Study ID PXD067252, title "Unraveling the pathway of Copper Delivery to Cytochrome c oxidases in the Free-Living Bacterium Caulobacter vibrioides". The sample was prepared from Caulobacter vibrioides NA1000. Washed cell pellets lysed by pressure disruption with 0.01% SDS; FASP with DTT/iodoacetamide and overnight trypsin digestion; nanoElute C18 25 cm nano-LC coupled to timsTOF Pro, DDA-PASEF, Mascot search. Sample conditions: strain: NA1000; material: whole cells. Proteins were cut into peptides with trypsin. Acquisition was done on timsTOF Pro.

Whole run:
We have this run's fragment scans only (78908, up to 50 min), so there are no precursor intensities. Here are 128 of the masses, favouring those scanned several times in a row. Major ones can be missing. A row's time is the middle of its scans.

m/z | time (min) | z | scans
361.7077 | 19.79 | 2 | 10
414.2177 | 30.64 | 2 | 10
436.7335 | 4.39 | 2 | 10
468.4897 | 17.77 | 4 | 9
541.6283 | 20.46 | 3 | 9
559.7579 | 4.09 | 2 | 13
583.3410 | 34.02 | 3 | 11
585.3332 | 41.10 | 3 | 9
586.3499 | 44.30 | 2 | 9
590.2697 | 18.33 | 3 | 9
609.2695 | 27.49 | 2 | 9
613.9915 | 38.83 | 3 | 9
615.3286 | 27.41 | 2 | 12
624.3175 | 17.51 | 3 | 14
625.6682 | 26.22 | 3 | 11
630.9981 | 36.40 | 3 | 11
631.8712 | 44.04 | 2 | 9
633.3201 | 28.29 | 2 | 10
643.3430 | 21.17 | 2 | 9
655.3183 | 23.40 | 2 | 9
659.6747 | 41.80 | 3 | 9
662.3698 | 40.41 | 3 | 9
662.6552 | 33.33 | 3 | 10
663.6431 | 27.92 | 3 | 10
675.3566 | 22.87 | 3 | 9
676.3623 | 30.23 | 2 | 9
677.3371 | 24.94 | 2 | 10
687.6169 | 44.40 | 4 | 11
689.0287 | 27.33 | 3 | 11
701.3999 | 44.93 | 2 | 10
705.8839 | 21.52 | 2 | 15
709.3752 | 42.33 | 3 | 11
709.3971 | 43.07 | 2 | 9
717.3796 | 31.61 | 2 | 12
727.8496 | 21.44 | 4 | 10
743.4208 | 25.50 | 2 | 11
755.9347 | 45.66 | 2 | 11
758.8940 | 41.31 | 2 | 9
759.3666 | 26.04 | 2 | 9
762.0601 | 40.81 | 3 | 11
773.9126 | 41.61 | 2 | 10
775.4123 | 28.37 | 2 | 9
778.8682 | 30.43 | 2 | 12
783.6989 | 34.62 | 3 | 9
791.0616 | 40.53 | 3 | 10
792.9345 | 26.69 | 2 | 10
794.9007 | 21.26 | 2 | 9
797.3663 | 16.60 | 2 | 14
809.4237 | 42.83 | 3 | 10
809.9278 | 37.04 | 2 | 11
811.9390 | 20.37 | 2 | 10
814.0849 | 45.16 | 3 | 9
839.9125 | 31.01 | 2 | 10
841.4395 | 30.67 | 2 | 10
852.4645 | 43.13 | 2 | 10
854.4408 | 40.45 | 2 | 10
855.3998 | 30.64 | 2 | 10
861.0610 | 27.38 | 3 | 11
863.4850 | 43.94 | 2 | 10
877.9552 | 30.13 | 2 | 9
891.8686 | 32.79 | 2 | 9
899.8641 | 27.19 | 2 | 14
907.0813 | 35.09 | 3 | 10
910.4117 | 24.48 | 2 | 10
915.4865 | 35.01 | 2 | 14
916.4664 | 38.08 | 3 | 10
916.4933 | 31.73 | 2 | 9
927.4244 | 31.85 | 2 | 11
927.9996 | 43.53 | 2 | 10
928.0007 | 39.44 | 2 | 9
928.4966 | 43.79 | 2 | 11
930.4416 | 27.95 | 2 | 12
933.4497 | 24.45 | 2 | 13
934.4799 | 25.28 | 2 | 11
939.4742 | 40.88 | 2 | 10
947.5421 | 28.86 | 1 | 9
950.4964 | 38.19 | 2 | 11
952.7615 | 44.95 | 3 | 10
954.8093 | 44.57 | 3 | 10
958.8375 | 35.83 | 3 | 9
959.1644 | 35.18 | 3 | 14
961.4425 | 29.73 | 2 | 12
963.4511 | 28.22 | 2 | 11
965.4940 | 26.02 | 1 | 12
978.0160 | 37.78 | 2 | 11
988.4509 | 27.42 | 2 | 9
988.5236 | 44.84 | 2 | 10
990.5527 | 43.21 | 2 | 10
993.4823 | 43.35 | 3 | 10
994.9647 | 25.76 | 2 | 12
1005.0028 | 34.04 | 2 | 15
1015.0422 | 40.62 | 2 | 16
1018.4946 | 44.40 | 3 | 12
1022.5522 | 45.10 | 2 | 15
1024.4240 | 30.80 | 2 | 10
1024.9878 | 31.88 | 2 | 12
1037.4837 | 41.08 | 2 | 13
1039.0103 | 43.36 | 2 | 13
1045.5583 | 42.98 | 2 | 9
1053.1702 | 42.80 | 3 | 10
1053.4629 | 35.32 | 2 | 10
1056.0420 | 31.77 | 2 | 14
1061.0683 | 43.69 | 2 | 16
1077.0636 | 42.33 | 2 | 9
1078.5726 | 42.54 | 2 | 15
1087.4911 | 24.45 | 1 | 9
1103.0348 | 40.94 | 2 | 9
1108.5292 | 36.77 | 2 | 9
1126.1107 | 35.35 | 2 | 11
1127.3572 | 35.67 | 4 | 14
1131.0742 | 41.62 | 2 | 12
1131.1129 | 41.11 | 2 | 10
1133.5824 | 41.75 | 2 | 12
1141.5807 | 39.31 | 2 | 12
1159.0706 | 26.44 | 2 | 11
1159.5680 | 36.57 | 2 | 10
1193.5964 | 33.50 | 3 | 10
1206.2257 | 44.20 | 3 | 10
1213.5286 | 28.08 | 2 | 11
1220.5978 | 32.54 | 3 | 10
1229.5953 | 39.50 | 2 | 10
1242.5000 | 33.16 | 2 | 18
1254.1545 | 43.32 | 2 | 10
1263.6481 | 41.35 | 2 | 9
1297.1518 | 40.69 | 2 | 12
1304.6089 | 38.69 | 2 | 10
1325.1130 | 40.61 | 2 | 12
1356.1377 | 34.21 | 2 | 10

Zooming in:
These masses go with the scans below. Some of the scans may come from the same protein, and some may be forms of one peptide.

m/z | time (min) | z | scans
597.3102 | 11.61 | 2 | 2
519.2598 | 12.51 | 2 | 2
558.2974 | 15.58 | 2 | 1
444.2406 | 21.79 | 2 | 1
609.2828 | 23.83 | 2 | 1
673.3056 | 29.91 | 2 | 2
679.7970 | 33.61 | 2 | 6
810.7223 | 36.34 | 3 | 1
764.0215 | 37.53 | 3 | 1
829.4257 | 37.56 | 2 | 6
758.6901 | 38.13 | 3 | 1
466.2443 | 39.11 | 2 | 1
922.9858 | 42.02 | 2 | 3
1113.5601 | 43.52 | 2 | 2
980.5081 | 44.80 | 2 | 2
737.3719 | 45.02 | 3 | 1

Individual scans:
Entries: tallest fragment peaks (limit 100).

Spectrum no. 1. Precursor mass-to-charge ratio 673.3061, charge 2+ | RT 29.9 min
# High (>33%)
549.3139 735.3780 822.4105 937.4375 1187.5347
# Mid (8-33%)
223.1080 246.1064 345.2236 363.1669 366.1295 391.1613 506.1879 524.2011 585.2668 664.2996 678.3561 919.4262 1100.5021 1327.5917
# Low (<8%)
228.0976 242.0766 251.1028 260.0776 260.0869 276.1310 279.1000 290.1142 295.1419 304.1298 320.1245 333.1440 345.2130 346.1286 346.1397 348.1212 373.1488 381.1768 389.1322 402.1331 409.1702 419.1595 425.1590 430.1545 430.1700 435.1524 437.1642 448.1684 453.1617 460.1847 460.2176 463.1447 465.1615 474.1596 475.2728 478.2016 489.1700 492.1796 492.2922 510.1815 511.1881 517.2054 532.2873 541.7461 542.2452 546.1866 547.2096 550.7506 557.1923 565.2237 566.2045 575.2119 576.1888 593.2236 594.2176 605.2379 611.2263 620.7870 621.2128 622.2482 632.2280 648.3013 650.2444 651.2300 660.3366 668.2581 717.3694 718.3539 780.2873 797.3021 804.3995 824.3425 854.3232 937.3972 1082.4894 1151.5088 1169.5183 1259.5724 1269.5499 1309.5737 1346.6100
Best hit: SASYDSGEGFGLR
Probability correct: 0.99
Protein: Zn-dependent protease TldD (CCNA_03522, A0A0H3CDI5)
Fragment annotation: 937.4375 -> y9; 822.4105 -> y8; 735.3780 -> y7; 549.3139 -> y5; 1187.5347 -> y11; 1100.5021 -> y10; 366.1295 -> int(SYD); 678.3561 -> y6; 919.4262 -> y9-H2O; 345.2236 -> y3; 524.2011 -> b5; 223.1080 -> int(SY-CO); 246.1064 -> b3; 391.1613 -> b4-H2O; 506.1879 -> b5-H2O; 664.2996 -> precursor-H2O^2; 585.2668 -> y11-H2O^2; 251.1028 -> int(SY); 381.1768 -> a4; 1169.5183 -> y11-H2O; 492.2922 -> y4; 550.7506 -> y10^2; 593.2236 -> b6-H2O; 611.2263 -> b6; 542.2452 -> y10-NH3^2; 650.2444 -> b7-H2O; 541.7461 -> y10-H2O^2; 453.1617 -> int(SYDS); 804.3995 -> y8-H2O; 228.0976 -> b3-H2O; 348.1212 -> int(SYD-H2O); 437.1642 -> int(ASYD); 279.1000 -> int(YD); 409.1702 -> b4; 717.3694 -> y7-H2O; 475.2728 -> y4-NH3; 389.1322 -> int(DSGE); 532.2873 -> y5-NH3; 1082.4894 -> y10-H2O; 460.2176 -> y9-H2O^2; 854.3232 -> b9; 660.3366 -> y6-H2O; 668.2581 -> b7; 797.3021 -> b8; 620.7870 -> y12-H2O^2; 242.0766 -> int(DSG-H2O); 260.0869 -> int(DSG); 718.3539 -> y7-NH3

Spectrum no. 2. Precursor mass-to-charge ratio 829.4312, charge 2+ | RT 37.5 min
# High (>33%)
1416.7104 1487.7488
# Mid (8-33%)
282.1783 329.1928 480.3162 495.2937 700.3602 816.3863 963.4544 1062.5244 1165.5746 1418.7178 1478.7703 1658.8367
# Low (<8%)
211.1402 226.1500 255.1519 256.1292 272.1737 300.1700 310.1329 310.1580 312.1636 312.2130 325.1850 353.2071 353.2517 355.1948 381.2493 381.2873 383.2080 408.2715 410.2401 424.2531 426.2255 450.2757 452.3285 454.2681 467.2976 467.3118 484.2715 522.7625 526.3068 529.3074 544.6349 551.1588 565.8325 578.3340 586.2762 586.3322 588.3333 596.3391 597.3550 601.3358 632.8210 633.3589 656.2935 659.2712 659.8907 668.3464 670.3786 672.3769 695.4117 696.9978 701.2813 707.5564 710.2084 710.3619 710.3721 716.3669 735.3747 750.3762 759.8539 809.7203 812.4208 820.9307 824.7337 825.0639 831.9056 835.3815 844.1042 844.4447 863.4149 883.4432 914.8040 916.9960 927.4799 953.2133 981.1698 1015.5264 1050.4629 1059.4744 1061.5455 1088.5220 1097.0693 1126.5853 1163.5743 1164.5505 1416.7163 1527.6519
Best hit: VAAPGVTVFDDGSIPGR
Probability correct: 0.98
Protein: Zn-dependent protease TldD (CCNA_03522, A0A0H3CDI5)
Fragment annotation: 1416.7104 -> y14; 1487.7488 -> y15; 495.2937 -> b6; 329.1928 -> y3; 963.4544 -> y9; 1062.5244 -> y10; 816.3863 -> y8; 325.1850 -> int(APGV); 1163.5743 -> y11; 695.4117 -> b8; 586.3322 -> y6; 596.3391 -> b7; 578.3340 -> b7-H2O; 454.2681 -> int(PGVTV); 467.2976 -> a6; 312.1636 -> y3-NH3; 601.3358 -> int(PGVTVF); 820.9307 -> precursor-NH3^2; 735.3747 -> y15-H2O^2; 529.3074 -> y5; 522.7625 -> y10-H2O^2

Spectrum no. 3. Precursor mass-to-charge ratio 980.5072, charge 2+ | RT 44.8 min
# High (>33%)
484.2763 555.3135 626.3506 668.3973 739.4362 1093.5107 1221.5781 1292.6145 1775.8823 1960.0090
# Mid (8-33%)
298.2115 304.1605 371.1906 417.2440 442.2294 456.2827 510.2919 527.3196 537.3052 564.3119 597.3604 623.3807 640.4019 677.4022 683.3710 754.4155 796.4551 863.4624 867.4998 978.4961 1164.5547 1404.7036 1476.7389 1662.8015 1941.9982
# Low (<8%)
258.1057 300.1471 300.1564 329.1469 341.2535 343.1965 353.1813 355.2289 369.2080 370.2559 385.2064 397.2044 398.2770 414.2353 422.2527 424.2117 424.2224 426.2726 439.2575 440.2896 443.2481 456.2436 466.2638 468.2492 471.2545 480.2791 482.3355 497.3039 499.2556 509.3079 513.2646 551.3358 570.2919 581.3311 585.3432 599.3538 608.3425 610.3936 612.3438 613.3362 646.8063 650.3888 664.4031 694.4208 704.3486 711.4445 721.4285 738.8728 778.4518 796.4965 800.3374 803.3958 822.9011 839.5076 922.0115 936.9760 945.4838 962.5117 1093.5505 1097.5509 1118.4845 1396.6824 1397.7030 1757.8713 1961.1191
Best hit: AILGEALAGADDGELFLER
Probability correct: 0.99
Protein: Zn-dependent protease TldD (CCNA_03522, A0A0H3CDI5)
Fragment annotation: 1960.0090 -> precursor; 555.3135 -> b6; 739.4362 -> b8; 1221.5781 -> y11; 668.3973 -> b7; 1292.6145 -> y12; 1775.8823 -> y17; 1093.5107 -> y9; 484.2763 -> b5; 456.2827 -> a5; 564.3119 -> y4; 417.2440 -> y3; 1164.5547 -> y10; 796.4551 -> b9; 640.4019 -> a7; 527.3196 -> a6; 677.4022 -> y5; 863.4624 -> y7; 867.4998 -> b10; 1476.7389 -> y14; 1662.8015 -> y16; 978.4961 -> y8; 371.1906 -> int(LGEA); 304.1605 -> y2; 298.2115 -> b3; 537.3052 -> b6-H2O; 711.4445 -> a8; 466.2638 -> b5-H2O; 650.3888 -> b7-H2O; 1757.8713 -> y17-H2O; 300.1564 -> int(LGE); 355.2289 -> b4; 1097.5509 -> b12; 738.8728 -> y14^2; 822.9011 -> y16-H2O^2; 778.4518 -> b9-H2O; 721.4285 -> b8-H2O; 646.8063 -> y12^2; 1396.6824 -> b15; 385.2064 -> int(EALA); 803.3958 -> y15^2

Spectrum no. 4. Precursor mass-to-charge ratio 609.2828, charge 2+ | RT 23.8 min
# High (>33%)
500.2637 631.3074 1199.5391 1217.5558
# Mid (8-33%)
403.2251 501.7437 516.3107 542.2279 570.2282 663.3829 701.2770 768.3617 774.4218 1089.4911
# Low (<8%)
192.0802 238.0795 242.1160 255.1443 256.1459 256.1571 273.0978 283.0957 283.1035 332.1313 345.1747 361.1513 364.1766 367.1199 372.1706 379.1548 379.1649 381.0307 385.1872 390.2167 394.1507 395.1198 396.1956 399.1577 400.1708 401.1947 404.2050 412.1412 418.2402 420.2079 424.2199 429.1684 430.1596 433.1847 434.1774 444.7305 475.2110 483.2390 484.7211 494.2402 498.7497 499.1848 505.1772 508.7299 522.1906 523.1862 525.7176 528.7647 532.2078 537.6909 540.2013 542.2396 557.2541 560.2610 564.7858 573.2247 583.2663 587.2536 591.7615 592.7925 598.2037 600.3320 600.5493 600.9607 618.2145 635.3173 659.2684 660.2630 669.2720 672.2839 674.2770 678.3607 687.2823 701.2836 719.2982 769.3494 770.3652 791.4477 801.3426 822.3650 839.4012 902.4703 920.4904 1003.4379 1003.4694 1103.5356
Best hit: QSYAHMPMPR
Probability correct: 0.99
Protein: Zn-dependent protease TldD (CCNA_03522, A0A0H3CDI5)
Fragment annotation: 500.2637 -> y4; 1217.5558 -> precursor; 631.3074 -> y5; 768.3617 -> y6; 570.2282 -> b5-NH3; 701.2770 -> b6-NH3; 501.7437 -> y8^2; 1089.4911 -> y9; 839.4012 -> y7; 420.2079 -> y7^2; 587.2536 -> b5; 361.1513 -> b3-H2O; 379.1649 -> b3; 483.2390 -> y4-NH3; 822.3650 -> y7-NH3; 255.1443 -> y2-NH3

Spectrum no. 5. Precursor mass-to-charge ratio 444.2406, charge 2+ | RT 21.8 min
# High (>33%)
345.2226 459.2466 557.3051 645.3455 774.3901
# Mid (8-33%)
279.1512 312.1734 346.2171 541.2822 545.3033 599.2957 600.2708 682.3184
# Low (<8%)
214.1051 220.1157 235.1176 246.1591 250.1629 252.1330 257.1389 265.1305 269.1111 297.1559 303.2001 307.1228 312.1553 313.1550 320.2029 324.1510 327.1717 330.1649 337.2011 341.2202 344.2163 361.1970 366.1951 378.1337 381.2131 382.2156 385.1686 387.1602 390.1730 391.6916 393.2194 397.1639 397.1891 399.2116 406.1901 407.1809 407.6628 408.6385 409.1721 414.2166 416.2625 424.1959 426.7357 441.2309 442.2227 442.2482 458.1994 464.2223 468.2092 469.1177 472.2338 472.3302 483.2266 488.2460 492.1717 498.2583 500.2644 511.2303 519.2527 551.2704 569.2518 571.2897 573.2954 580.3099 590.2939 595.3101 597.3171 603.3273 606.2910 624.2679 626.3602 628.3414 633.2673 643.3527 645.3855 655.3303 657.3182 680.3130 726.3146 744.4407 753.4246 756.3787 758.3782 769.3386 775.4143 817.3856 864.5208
Best hit: IESVFHR
Probability correct: 0.90
Protein: Toxin ParE3 (parE3, Q9A4S4)
Fragment annotation: 645.3455 -> y5; 459.2466 -> y3; 774.3901 -> y6; 312.1734 -> y2; 541.2822 -> y4-NH3; 756.3787 -> y6-H2O; 330.1649 -> b3; 442.2227 -> y3-NH3; 312.1553 -> b3-H2O

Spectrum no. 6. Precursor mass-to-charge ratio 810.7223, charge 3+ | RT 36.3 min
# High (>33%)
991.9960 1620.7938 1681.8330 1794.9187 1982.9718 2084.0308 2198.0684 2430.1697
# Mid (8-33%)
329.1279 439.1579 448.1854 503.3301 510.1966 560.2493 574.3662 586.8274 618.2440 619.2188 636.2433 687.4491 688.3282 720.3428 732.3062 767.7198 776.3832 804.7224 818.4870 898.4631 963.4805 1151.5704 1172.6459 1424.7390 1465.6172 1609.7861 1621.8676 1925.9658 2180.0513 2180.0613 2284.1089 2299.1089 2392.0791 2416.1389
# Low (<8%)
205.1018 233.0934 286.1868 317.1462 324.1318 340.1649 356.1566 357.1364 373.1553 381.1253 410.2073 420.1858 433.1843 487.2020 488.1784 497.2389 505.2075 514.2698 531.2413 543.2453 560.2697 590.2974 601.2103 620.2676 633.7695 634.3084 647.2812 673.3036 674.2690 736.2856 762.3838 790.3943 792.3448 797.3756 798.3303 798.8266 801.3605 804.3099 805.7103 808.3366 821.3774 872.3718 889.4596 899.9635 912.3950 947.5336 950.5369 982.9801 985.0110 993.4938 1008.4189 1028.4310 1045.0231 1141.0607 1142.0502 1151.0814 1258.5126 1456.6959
Best hit: MTNTGMLAGEHDPQEMIASLKR
Probability correct: 0.99
Protein: Zn-dependent protease TldD (CCNA_03522, A0A0H3CDI5)
Fragment annotation: 2198.0684 -> y20; 2430.1697 -> precursor; 2084.0308 -> y19; 991.9960 -> y18^2; 1982.9718 -> y18; 1681.8330 -> y15; 1794.9187 -> y16; 574.3662 -> y5; 1925.9658 -> y17; 1172.6459 -> y10; 2299.1089 -> y21; 636.2433 -> b6; 329.1279 -> b3-H2O; 804.7224 -> precursor-H2O^3; 963.4805 -> y17^2; 586.8274 -> y10^2; 503.3301 -> y4; 2180.0613 -> y20-H2O; 818.4870 -> y7; 448.1854 -> b4; 619.2188 -> b6-NH3; 1465.6172 -> b14-H2O; 732.3062 -> b7-NH3; 1424.7390 -> y12; 687.4491 -> y6; 439.1579 -> int(GEHD); 618.2440 -> b6-H2O; 947.5336 -> y8; 1258.5126 -> b12; 205.1018 -> a2; 982.9801 -> y18-H2O^2; 505.2075 -> b5; 317.1462 -> int(TNT); 233.0934 -> b2; 487.2020 -> b5-H2O; 798.8266 -> b15-NH3^2 isotope; 286.1868 -> y2-NH3; 324.1318 -> int(GEH); 797.3756 -> y14-NH3^2; 798.3303 -> b15-NH3^2; 872.3718 -> b16^2; 889.4596 -> y16-NH3^2; 1141.0607 -> y21-H2O^2; 488.1784 -> b5-NH3

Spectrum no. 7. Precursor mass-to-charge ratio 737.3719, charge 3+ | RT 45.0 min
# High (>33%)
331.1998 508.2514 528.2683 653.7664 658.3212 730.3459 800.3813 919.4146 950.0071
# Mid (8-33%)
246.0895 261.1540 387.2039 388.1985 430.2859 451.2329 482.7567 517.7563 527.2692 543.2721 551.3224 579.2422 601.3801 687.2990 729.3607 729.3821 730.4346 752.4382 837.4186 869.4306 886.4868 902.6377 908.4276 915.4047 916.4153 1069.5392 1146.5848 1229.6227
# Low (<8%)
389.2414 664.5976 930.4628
Best hit: MNAPIPASSLSILDAAGVDPDR
Probability correct: 0.90
Protein: Zn-dependent protease TldD (CCNA_03522, A0A0H3CDI5)
Fragment annotation: 658.3212 -> y6; 800.3813 -> y8; 246.0895 -> b2; 1069.5392 -> b11; 387.2039 -> y3; 916.4153 -> y9 isotope; 527.2692 -> b5; 729.3607 -> y7; 915.4047 -> y9; 869.4306 -> b9

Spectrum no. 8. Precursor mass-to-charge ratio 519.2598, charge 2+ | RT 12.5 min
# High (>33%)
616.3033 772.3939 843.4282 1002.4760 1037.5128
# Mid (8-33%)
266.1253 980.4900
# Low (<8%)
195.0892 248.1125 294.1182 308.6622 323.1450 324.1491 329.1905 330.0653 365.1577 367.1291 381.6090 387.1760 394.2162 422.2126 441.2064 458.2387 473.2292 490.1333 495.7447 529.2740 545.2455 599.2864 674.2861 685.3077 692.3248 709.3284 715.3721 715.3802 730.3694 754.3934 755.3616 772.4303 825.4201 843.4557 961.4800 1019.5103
Best hit: GHAGVSAEGPR
Probability correct: 0.99
Protein: Zn-dependent protease TldD (CCNA_03522, A0A0H3CDI5)
Fragment annotation: 1037.5128 -> precursor; 843.4282 -> y9; 772.3939 -> y8; 616.3033 -> y6; 980.4900 -> y10; 266.1253 -> b3; 422.2126 -> b5; 329.1905 -> y3; 715.3721 -> y7; 529.2740 -> y5; 394.2162 -> a5; 195.0892 -> b2; 323.1450 -> b4; 754.3934 -> y8-H2O; 458.2387 -> y4; 441.2064 -> y4-NH3; 709.3284 -> b8; 248.1125 -> b3-H2O; 755.3616 -> y8-NH3; 825.4201 -> y9-H2O; 599.2864 -> y6-NH3; 308.6622 -> y6^2

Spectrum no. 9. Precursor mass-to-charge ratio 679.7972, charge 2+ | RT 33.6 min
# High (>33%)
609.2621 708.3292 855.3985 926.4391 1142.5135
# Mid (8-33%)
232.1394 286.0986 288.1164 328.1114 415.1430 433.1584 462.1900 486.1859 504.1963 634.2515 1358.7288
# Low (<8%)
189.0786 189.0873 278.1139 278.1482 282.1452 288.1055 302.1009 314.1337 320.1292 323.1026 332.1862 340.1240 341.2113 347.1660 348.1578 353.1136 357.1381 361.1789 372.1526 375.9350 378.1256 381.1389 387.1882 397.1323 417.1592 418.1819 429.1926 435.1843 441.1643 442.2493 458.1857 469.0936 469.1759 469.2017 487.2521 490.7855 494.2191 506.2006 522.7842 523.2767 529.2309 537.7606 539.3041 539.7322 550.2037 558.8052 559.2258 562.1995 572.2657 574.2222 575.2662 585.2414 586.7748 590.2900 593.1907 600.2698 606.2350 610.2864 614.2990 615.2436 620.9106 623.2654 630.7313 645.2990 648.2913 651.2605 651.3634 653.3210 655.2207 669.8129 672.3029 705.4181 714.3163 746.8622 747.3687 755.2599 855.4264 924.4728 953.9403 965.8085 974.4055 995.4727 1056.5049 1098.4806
Best hit: SESEAFVFDDGR
Probability correct: 0.99
Protein: Zn-dependent protease TldD (CCNA_03522, A0A0H3CDI5)
Fragment annotation: 609.2621 -> y5; 708.3292 -> y6; 855.3985 -> y7; 926.4391 -> y8; 1142.5135 -> y10; 288.1164 -> int(SEA); 286.0986 -> b3-H2O; 486.1859 -> b5-H2O; 232.1394 -> y2; 462.1900 -> y4; 415.1430 -> b4-H2O; 433.1584 -> b4; 504.1963 -> b5; 347.1660 -> y3; 623.2654 -> a6; 348.1578 -> int(EAF); 651.2605 -> b6; 417.1592 -> int(ESEA); 189.0873 -> a2; 435.1843 -> int(SEAF)

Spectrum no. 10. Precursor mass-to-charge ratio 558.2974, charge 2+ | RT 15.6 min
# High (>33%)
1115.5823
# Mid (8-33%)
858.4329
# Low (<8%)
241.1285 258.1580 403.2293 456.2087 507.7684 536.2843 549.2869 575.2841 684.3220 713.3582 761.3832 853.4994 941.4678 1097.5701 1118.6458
Best hit: TRPVSGDLDR
Probability correct: 0.99
Protein: Toxin ParE3 (parE3, Q9A4S4)
Fragment annotation: 1115.5823 -> precursor; 858.4329 -> y8; 713.3582 -> b7; 241.1285 -> b2-NH3; 403.2293 -> y3; 941.4678 -> b9; 258.1580 -> b2; 549.2869 -> precursor-H2O^2; 575.2841 -> y5; 456.2087 -> int(PVSGD); 507.7684 -> y9^2; 761.3832 -> y7

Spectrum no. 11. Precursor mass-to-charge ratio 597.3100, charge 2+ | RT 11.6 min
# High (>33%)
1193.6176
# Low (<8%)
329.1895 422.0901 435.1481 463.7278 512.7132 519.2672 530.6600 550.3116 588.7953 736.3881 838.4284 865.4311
Best hit: RGHAGVSAEGPR
Probability correct: 0.90
Protein: Zn-dependent protease TldD (CCNA_03522, A0A0H3CDI5)
Fragment annotation: 1193.6176 -> precursor; 588.7953 -> precursor-NH3^2; 865.4311 -> b9; 329.1895 -> y3; 736.3881 -> b8; 519.2672 -> y11^2

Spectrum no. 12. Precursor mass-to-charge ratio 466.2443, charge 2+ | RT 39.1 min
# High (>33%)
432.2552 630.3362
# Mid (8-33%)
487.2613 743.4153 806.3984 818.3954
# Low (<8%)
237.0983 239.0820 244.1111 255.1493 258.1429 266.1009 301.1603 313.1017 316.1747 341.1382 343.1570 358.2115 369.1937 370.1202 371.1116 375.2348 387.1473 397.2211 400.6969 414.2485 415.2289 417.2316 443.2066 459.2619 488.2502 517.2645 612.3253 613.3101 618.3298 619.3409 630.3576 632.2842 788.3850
Best hit: not identified

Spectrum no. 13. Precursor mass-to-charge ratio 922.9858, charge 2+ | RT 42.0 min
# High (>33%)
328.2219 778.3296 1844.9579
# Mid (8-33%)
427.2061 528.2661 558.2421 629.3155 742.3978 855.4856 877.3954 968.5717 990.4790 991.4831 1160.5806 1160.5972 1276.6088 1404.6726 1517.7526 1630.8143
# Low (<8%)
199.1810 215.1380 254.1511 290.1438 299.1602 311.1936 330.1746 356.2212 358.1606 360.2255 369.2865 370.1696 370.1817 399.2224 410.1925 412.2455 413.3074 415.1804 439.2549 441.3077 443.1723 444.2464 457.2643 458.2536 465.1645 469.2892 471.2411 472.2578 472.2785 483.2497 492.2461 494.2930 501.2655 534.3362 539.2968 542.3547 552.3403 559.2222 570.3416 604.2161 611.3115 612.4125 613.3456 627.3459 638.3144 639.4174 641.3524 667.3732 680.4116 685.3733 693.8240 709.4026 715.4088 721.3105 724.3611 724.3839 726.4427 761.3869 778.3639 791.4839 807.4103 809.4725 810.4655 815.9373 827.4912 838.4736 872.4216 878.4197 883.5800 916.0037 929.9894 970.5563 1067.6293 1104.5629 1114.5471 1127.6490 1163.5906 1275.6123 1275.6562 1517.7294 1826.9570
Best hit: TILIEDGILVGYMHDR
Probability correct: 0.99
Protein: Zn-dependent protease TldD (CCNA_03522, A0A0H3CDI5)
Fragment annotation: 1844.9579 -> precursor; 778.3296 -> y6; 328.2219 -> b3; 877.3954 -> y7; 1630.8143 -> y14; 1404.6726 -> y12; 990.4790 -> y8; 558.2421 -> y4; 855.4856 -> b8; 742.3978 -> b7; 629.3155 -> y11-H2O^2; 968.5717 -> b9; 427.2061 -> y3; 1160.5806 -> y10; 1517.7526 -> y13; 724.3839 -> b7-H2O; 215.1380 -> b2; 721.3105 -> y5; 441.3077 -> b4; 570.3416 -> b5; 552.3403 -> b5-H2O; 685.3733 -> b6; 542.3547 -> a5; 399.2224 -> int(DGIL); 1275.6123 -> y11; 415.1804 -> int(IEDG); 471.2411 -> int(LIED); 1067.6293 -> b10; 667.3732 -> b6-H2O; 807.4103 -> y14-NH3^2; 638.3144 -> y11^2; 693.8240 -> y12-H2O^2; 290.1438 -> y2; 358.1606 -> int(IED)

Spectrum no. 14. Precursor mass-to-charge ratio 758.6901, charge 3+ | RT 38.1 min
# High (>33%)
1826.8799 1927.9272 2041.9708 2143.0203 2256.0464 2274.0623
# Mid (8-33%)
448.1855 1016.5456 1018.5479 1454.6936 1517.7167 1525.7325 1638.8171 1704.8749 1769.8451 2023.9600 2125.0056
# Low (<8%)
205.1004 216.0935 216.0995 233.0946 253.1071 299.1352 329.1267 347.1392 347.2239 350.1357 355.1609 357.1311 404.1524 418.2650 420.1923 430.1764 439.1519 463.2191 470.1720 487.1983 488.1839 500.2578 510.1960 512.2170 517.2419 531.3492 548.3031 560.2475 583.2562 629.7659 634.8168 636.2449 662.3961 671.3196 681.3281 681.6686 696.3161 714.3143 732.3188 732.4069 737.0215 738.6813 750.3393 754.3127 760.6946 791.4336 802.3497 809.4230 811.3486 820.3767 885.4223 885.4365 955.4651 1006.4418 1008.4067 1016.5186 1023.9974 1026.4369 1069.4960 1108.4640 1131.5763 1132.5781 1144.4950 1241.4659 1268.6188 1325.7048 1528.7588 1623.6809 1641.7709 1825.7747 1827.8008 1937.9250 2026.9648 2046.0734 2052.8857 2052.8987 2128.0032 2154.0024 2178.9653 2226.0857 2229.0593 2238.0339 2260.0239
Against scan 6, the neutral mass is about 156.10 Da lighter. Recurring here: that scan's b2, b4 and b6. Shifted by that mass: scan 6's y4 to 347.2239 (y3 here), y5 to 418.2650 (y4 here), y6 to 531.3492 (y5 here), y7 to 662.3961 (y6 here), y8 to 791.4336 (y7 here).
Best hit: MTNTGMLAGEHDPQEMIASLK
Probability correct: 0.99
Protein: Zn-dependent protease TldD (CCNA_03522, A0A0H3CDI5)
Fragment annotation: 2041.9708 -> y19; 2274.0623 -> precursor; 1826.8799 -> y17; 2143.0203 -> y20; 1927.9272 -> y18; 1638.8171 -> y15; 2023.9600 -> y19-H2O; 2125.0056 -> y20-H2O; 1525.7325 -> y14; 1454.6936 -> y13; 448.1855 -> b4; 1016.5456 -> y9; 1769.8451 -> y16; 329.1267 -> b3-H2O; 418.2650 -> y4; 430.1764 -> b4-H2O; 233.0946 -> b2; 487.1983 -> b5-H2O; 420.1923 -> a4; 791.4336 -> y7; 531.3492 -> y5; 885.4365 -> y16^2; 205.1004 -> a2; 347.2239 -> y3; 662.3961 -> y6; 636.2449 -> b6; 1132.5781 -> y10 isotope; 488.1839 -> b5-NH3; 1131.5763 -> y10; 802.3497 -> b8-H2O; 634.8168 -> y11^2; 500.2578 -> y9-NH3^2; 681.6686 -> y19^3 isotope; 629.7659 -> b12^2; 355.1609 -> int(PQE); 732.3188 -> b7-NH3; 347.1392 -> b3; 216.0995 -> int(TN); 820.3767 -> b8; 1268.6188 -> y11; 1006.4418 -> b10; 681.3281 -> y19^3; 955.4651 -> y18-H2O^2

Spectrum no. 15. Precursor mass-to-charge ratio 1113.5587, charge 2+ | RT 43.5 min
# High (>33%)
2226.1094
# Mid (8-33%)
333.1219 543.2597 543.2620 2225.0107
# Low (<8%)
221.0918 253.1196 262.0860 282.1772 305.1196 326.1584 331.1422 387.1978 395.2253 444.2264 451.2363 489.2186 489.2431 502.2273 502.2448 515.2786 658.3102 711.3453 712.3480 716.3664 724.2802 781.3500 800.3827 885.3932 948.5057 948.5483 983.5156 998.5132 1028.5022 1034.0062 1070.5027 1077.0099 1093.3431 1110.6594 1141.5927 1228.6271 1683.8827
Relative to scan 7, this peptide measures about 16.01 Da heavier. The peaks in common include that scan's y3, y6 and y8.
Best hit: M[Oxidation]NAPIPASSLSILDAAGVDPDR
Probability correct: 0.99
Protein: Zn-dependent protease TldD (CCNA_03522, A0A0H3CDI5)
Fragment annotation: 2226.1094 -> precursor; 543.2597 -> b5; 333.1219 -> b3; 1683.8827 -> y17; 800.3827 -> y8; 658.3102 -> y6; 502.2273 -> y4; 387.1978 -> y3; 1028.5022 -> y10; 262.0860 -> b2; 1141.5927 -> y11; 711.3453 -> b7; 781.3500 -> b8-NH3; 1228.6271 -> y12; 998.5132 -> b10

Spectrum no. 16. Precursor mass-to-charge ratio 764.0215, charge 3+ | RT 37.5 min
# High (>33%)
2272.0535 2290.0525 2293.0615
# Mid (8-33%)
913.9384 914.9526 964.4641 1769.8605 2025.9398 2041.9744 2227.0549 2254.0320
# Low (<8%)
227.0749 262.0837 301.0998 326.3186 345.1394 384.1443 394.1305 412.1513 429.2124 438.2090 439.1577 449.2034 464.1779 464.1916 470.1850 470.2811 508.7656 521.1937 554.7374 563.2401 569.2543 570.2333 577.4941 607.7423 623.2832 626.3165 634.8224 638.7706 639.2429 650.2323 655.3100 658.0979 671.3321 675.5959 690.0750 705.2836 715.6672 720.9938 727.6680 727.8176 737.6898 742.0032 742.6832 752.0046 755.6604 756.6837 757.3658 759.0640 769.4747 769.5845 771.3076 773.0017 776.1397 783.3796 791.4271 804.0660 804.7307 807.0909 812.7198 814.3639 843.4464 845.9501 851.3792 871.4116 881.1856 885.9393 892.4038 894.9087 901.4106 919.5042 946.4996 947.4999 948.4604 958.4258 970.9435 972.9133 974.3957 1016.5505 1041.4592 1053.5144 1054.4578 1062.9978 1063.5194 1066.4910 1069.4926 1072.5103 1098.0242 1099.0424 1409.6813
Against scan 14, the neutral mass is about 15.99 Da heavier. Shared peaks include that scan's y7, y9, y11^2, y16 and y19. Moved by the same mass: that scan's b4 to 464.1779.
Best hit: M[Oxidation]TNTGMLAGEHDPQEMIASLK
Probability correct: 0.90
Protein: Zn-dependent protease TldD (CCNA_03522, A0A0H3CDI5)
Fragment annotation: 2290.0525 -> precursor; 2041.9744 -> y19; 964.4641 -> y18^2; 1769.8605 -> y16; 913.9384 -> y17^2; 1016.5505 -> y9; 521.1937 -> b5; 1063.5194 -> y20-NH3^2; 1062.9978 -> y20-H2O^2; 464.1779 -> b4; 919.5042 -> y8; 626.3165 -> y11-NH3^2; 791.4271 -> y7; 634.8224 -> y11^2; 958.4258 -> b10-CH4SO

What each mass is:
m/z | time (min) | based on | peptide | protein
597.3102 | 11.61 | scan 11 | RGHAGVSAEGPR | Zn-dependent protease TldD (A0A0H3CDI5)
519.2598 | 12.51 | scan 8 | GHAGVSAEGPR | Zn-dependent protease TldD (A0A0H3CDI5)
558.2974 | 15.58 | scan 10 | TRPVSGDLDR | parE3
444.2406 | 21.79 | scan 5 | IESVFHR | parE3
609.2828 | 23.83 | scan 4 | QSYAHMPMPR | Zn-dependent protease TldD (A0A0H3CDI5)
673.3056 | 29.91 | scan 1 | SASYDSGEGFGLR | Zn-dependent protease TldD (A0A0H3CDI5)
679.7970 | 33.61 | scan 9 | SESEAFVFDDGR | Zn-dependent protease TldD (A0A0H3CDI5)
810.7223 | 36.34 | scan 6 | MTNTGMLAGEHDPQEMIASLKR | Zn-dependent protease TldD (A0A0H3CDI5)
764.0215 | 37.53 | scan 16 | M[Oxidation]TNTGMLAGEHDPQEMIASLK | Zn-dependent protease TldD (A0A0H3CDI5)
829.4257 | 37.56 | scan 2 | VAAPGVTVFDDGSIPGR | Zn-dependent protease TldD (A0A0H3CDI5)
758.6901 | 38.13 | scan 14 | MTNTGMLAGEHDPQEMIASLK | Zn-dependent protease TldD (A0A0H3CDI5)
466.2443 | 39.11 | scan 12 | not assigned | -
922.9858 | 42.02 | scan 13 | TILIEDGILVGYMHDR | Zn-dependent protease TldD (A0A0H3CDI5)
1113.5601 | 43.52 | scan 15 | M[Oxidation]NAPIPASSLSILDAAGVDPDR | Zn-dependent protease TldD (A0A0H3CDI5)
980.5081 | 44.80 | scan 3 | AILGEALAGADDGELFLER | Zn-dependent protease TldD (A0A0H3CDI5)
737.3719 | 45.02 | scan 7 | MNAPIPASSLSILDAAGVDPDR | Zn-dependent protease TldD (A0A0H3CDI5)

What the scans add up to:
- Scans 1, 2, 3, 4, 6, 7, 8, 9, 11, 13, 14, 15 and 16: 11 peptides of Zn-dependent protease TldD (CCNA_03522, A0A0H3CDI5). These scans cover residues 1-22, 25-55, 58-70, 102-113, 285-301, 317-332 and 349-380 of its 478 residues.
- Scans 5 and 10: 2 peptides of Toxin ParE3 (parE3, Q9A4S4). These scans cover residues 7-16 and 37-43 of its 100 residues.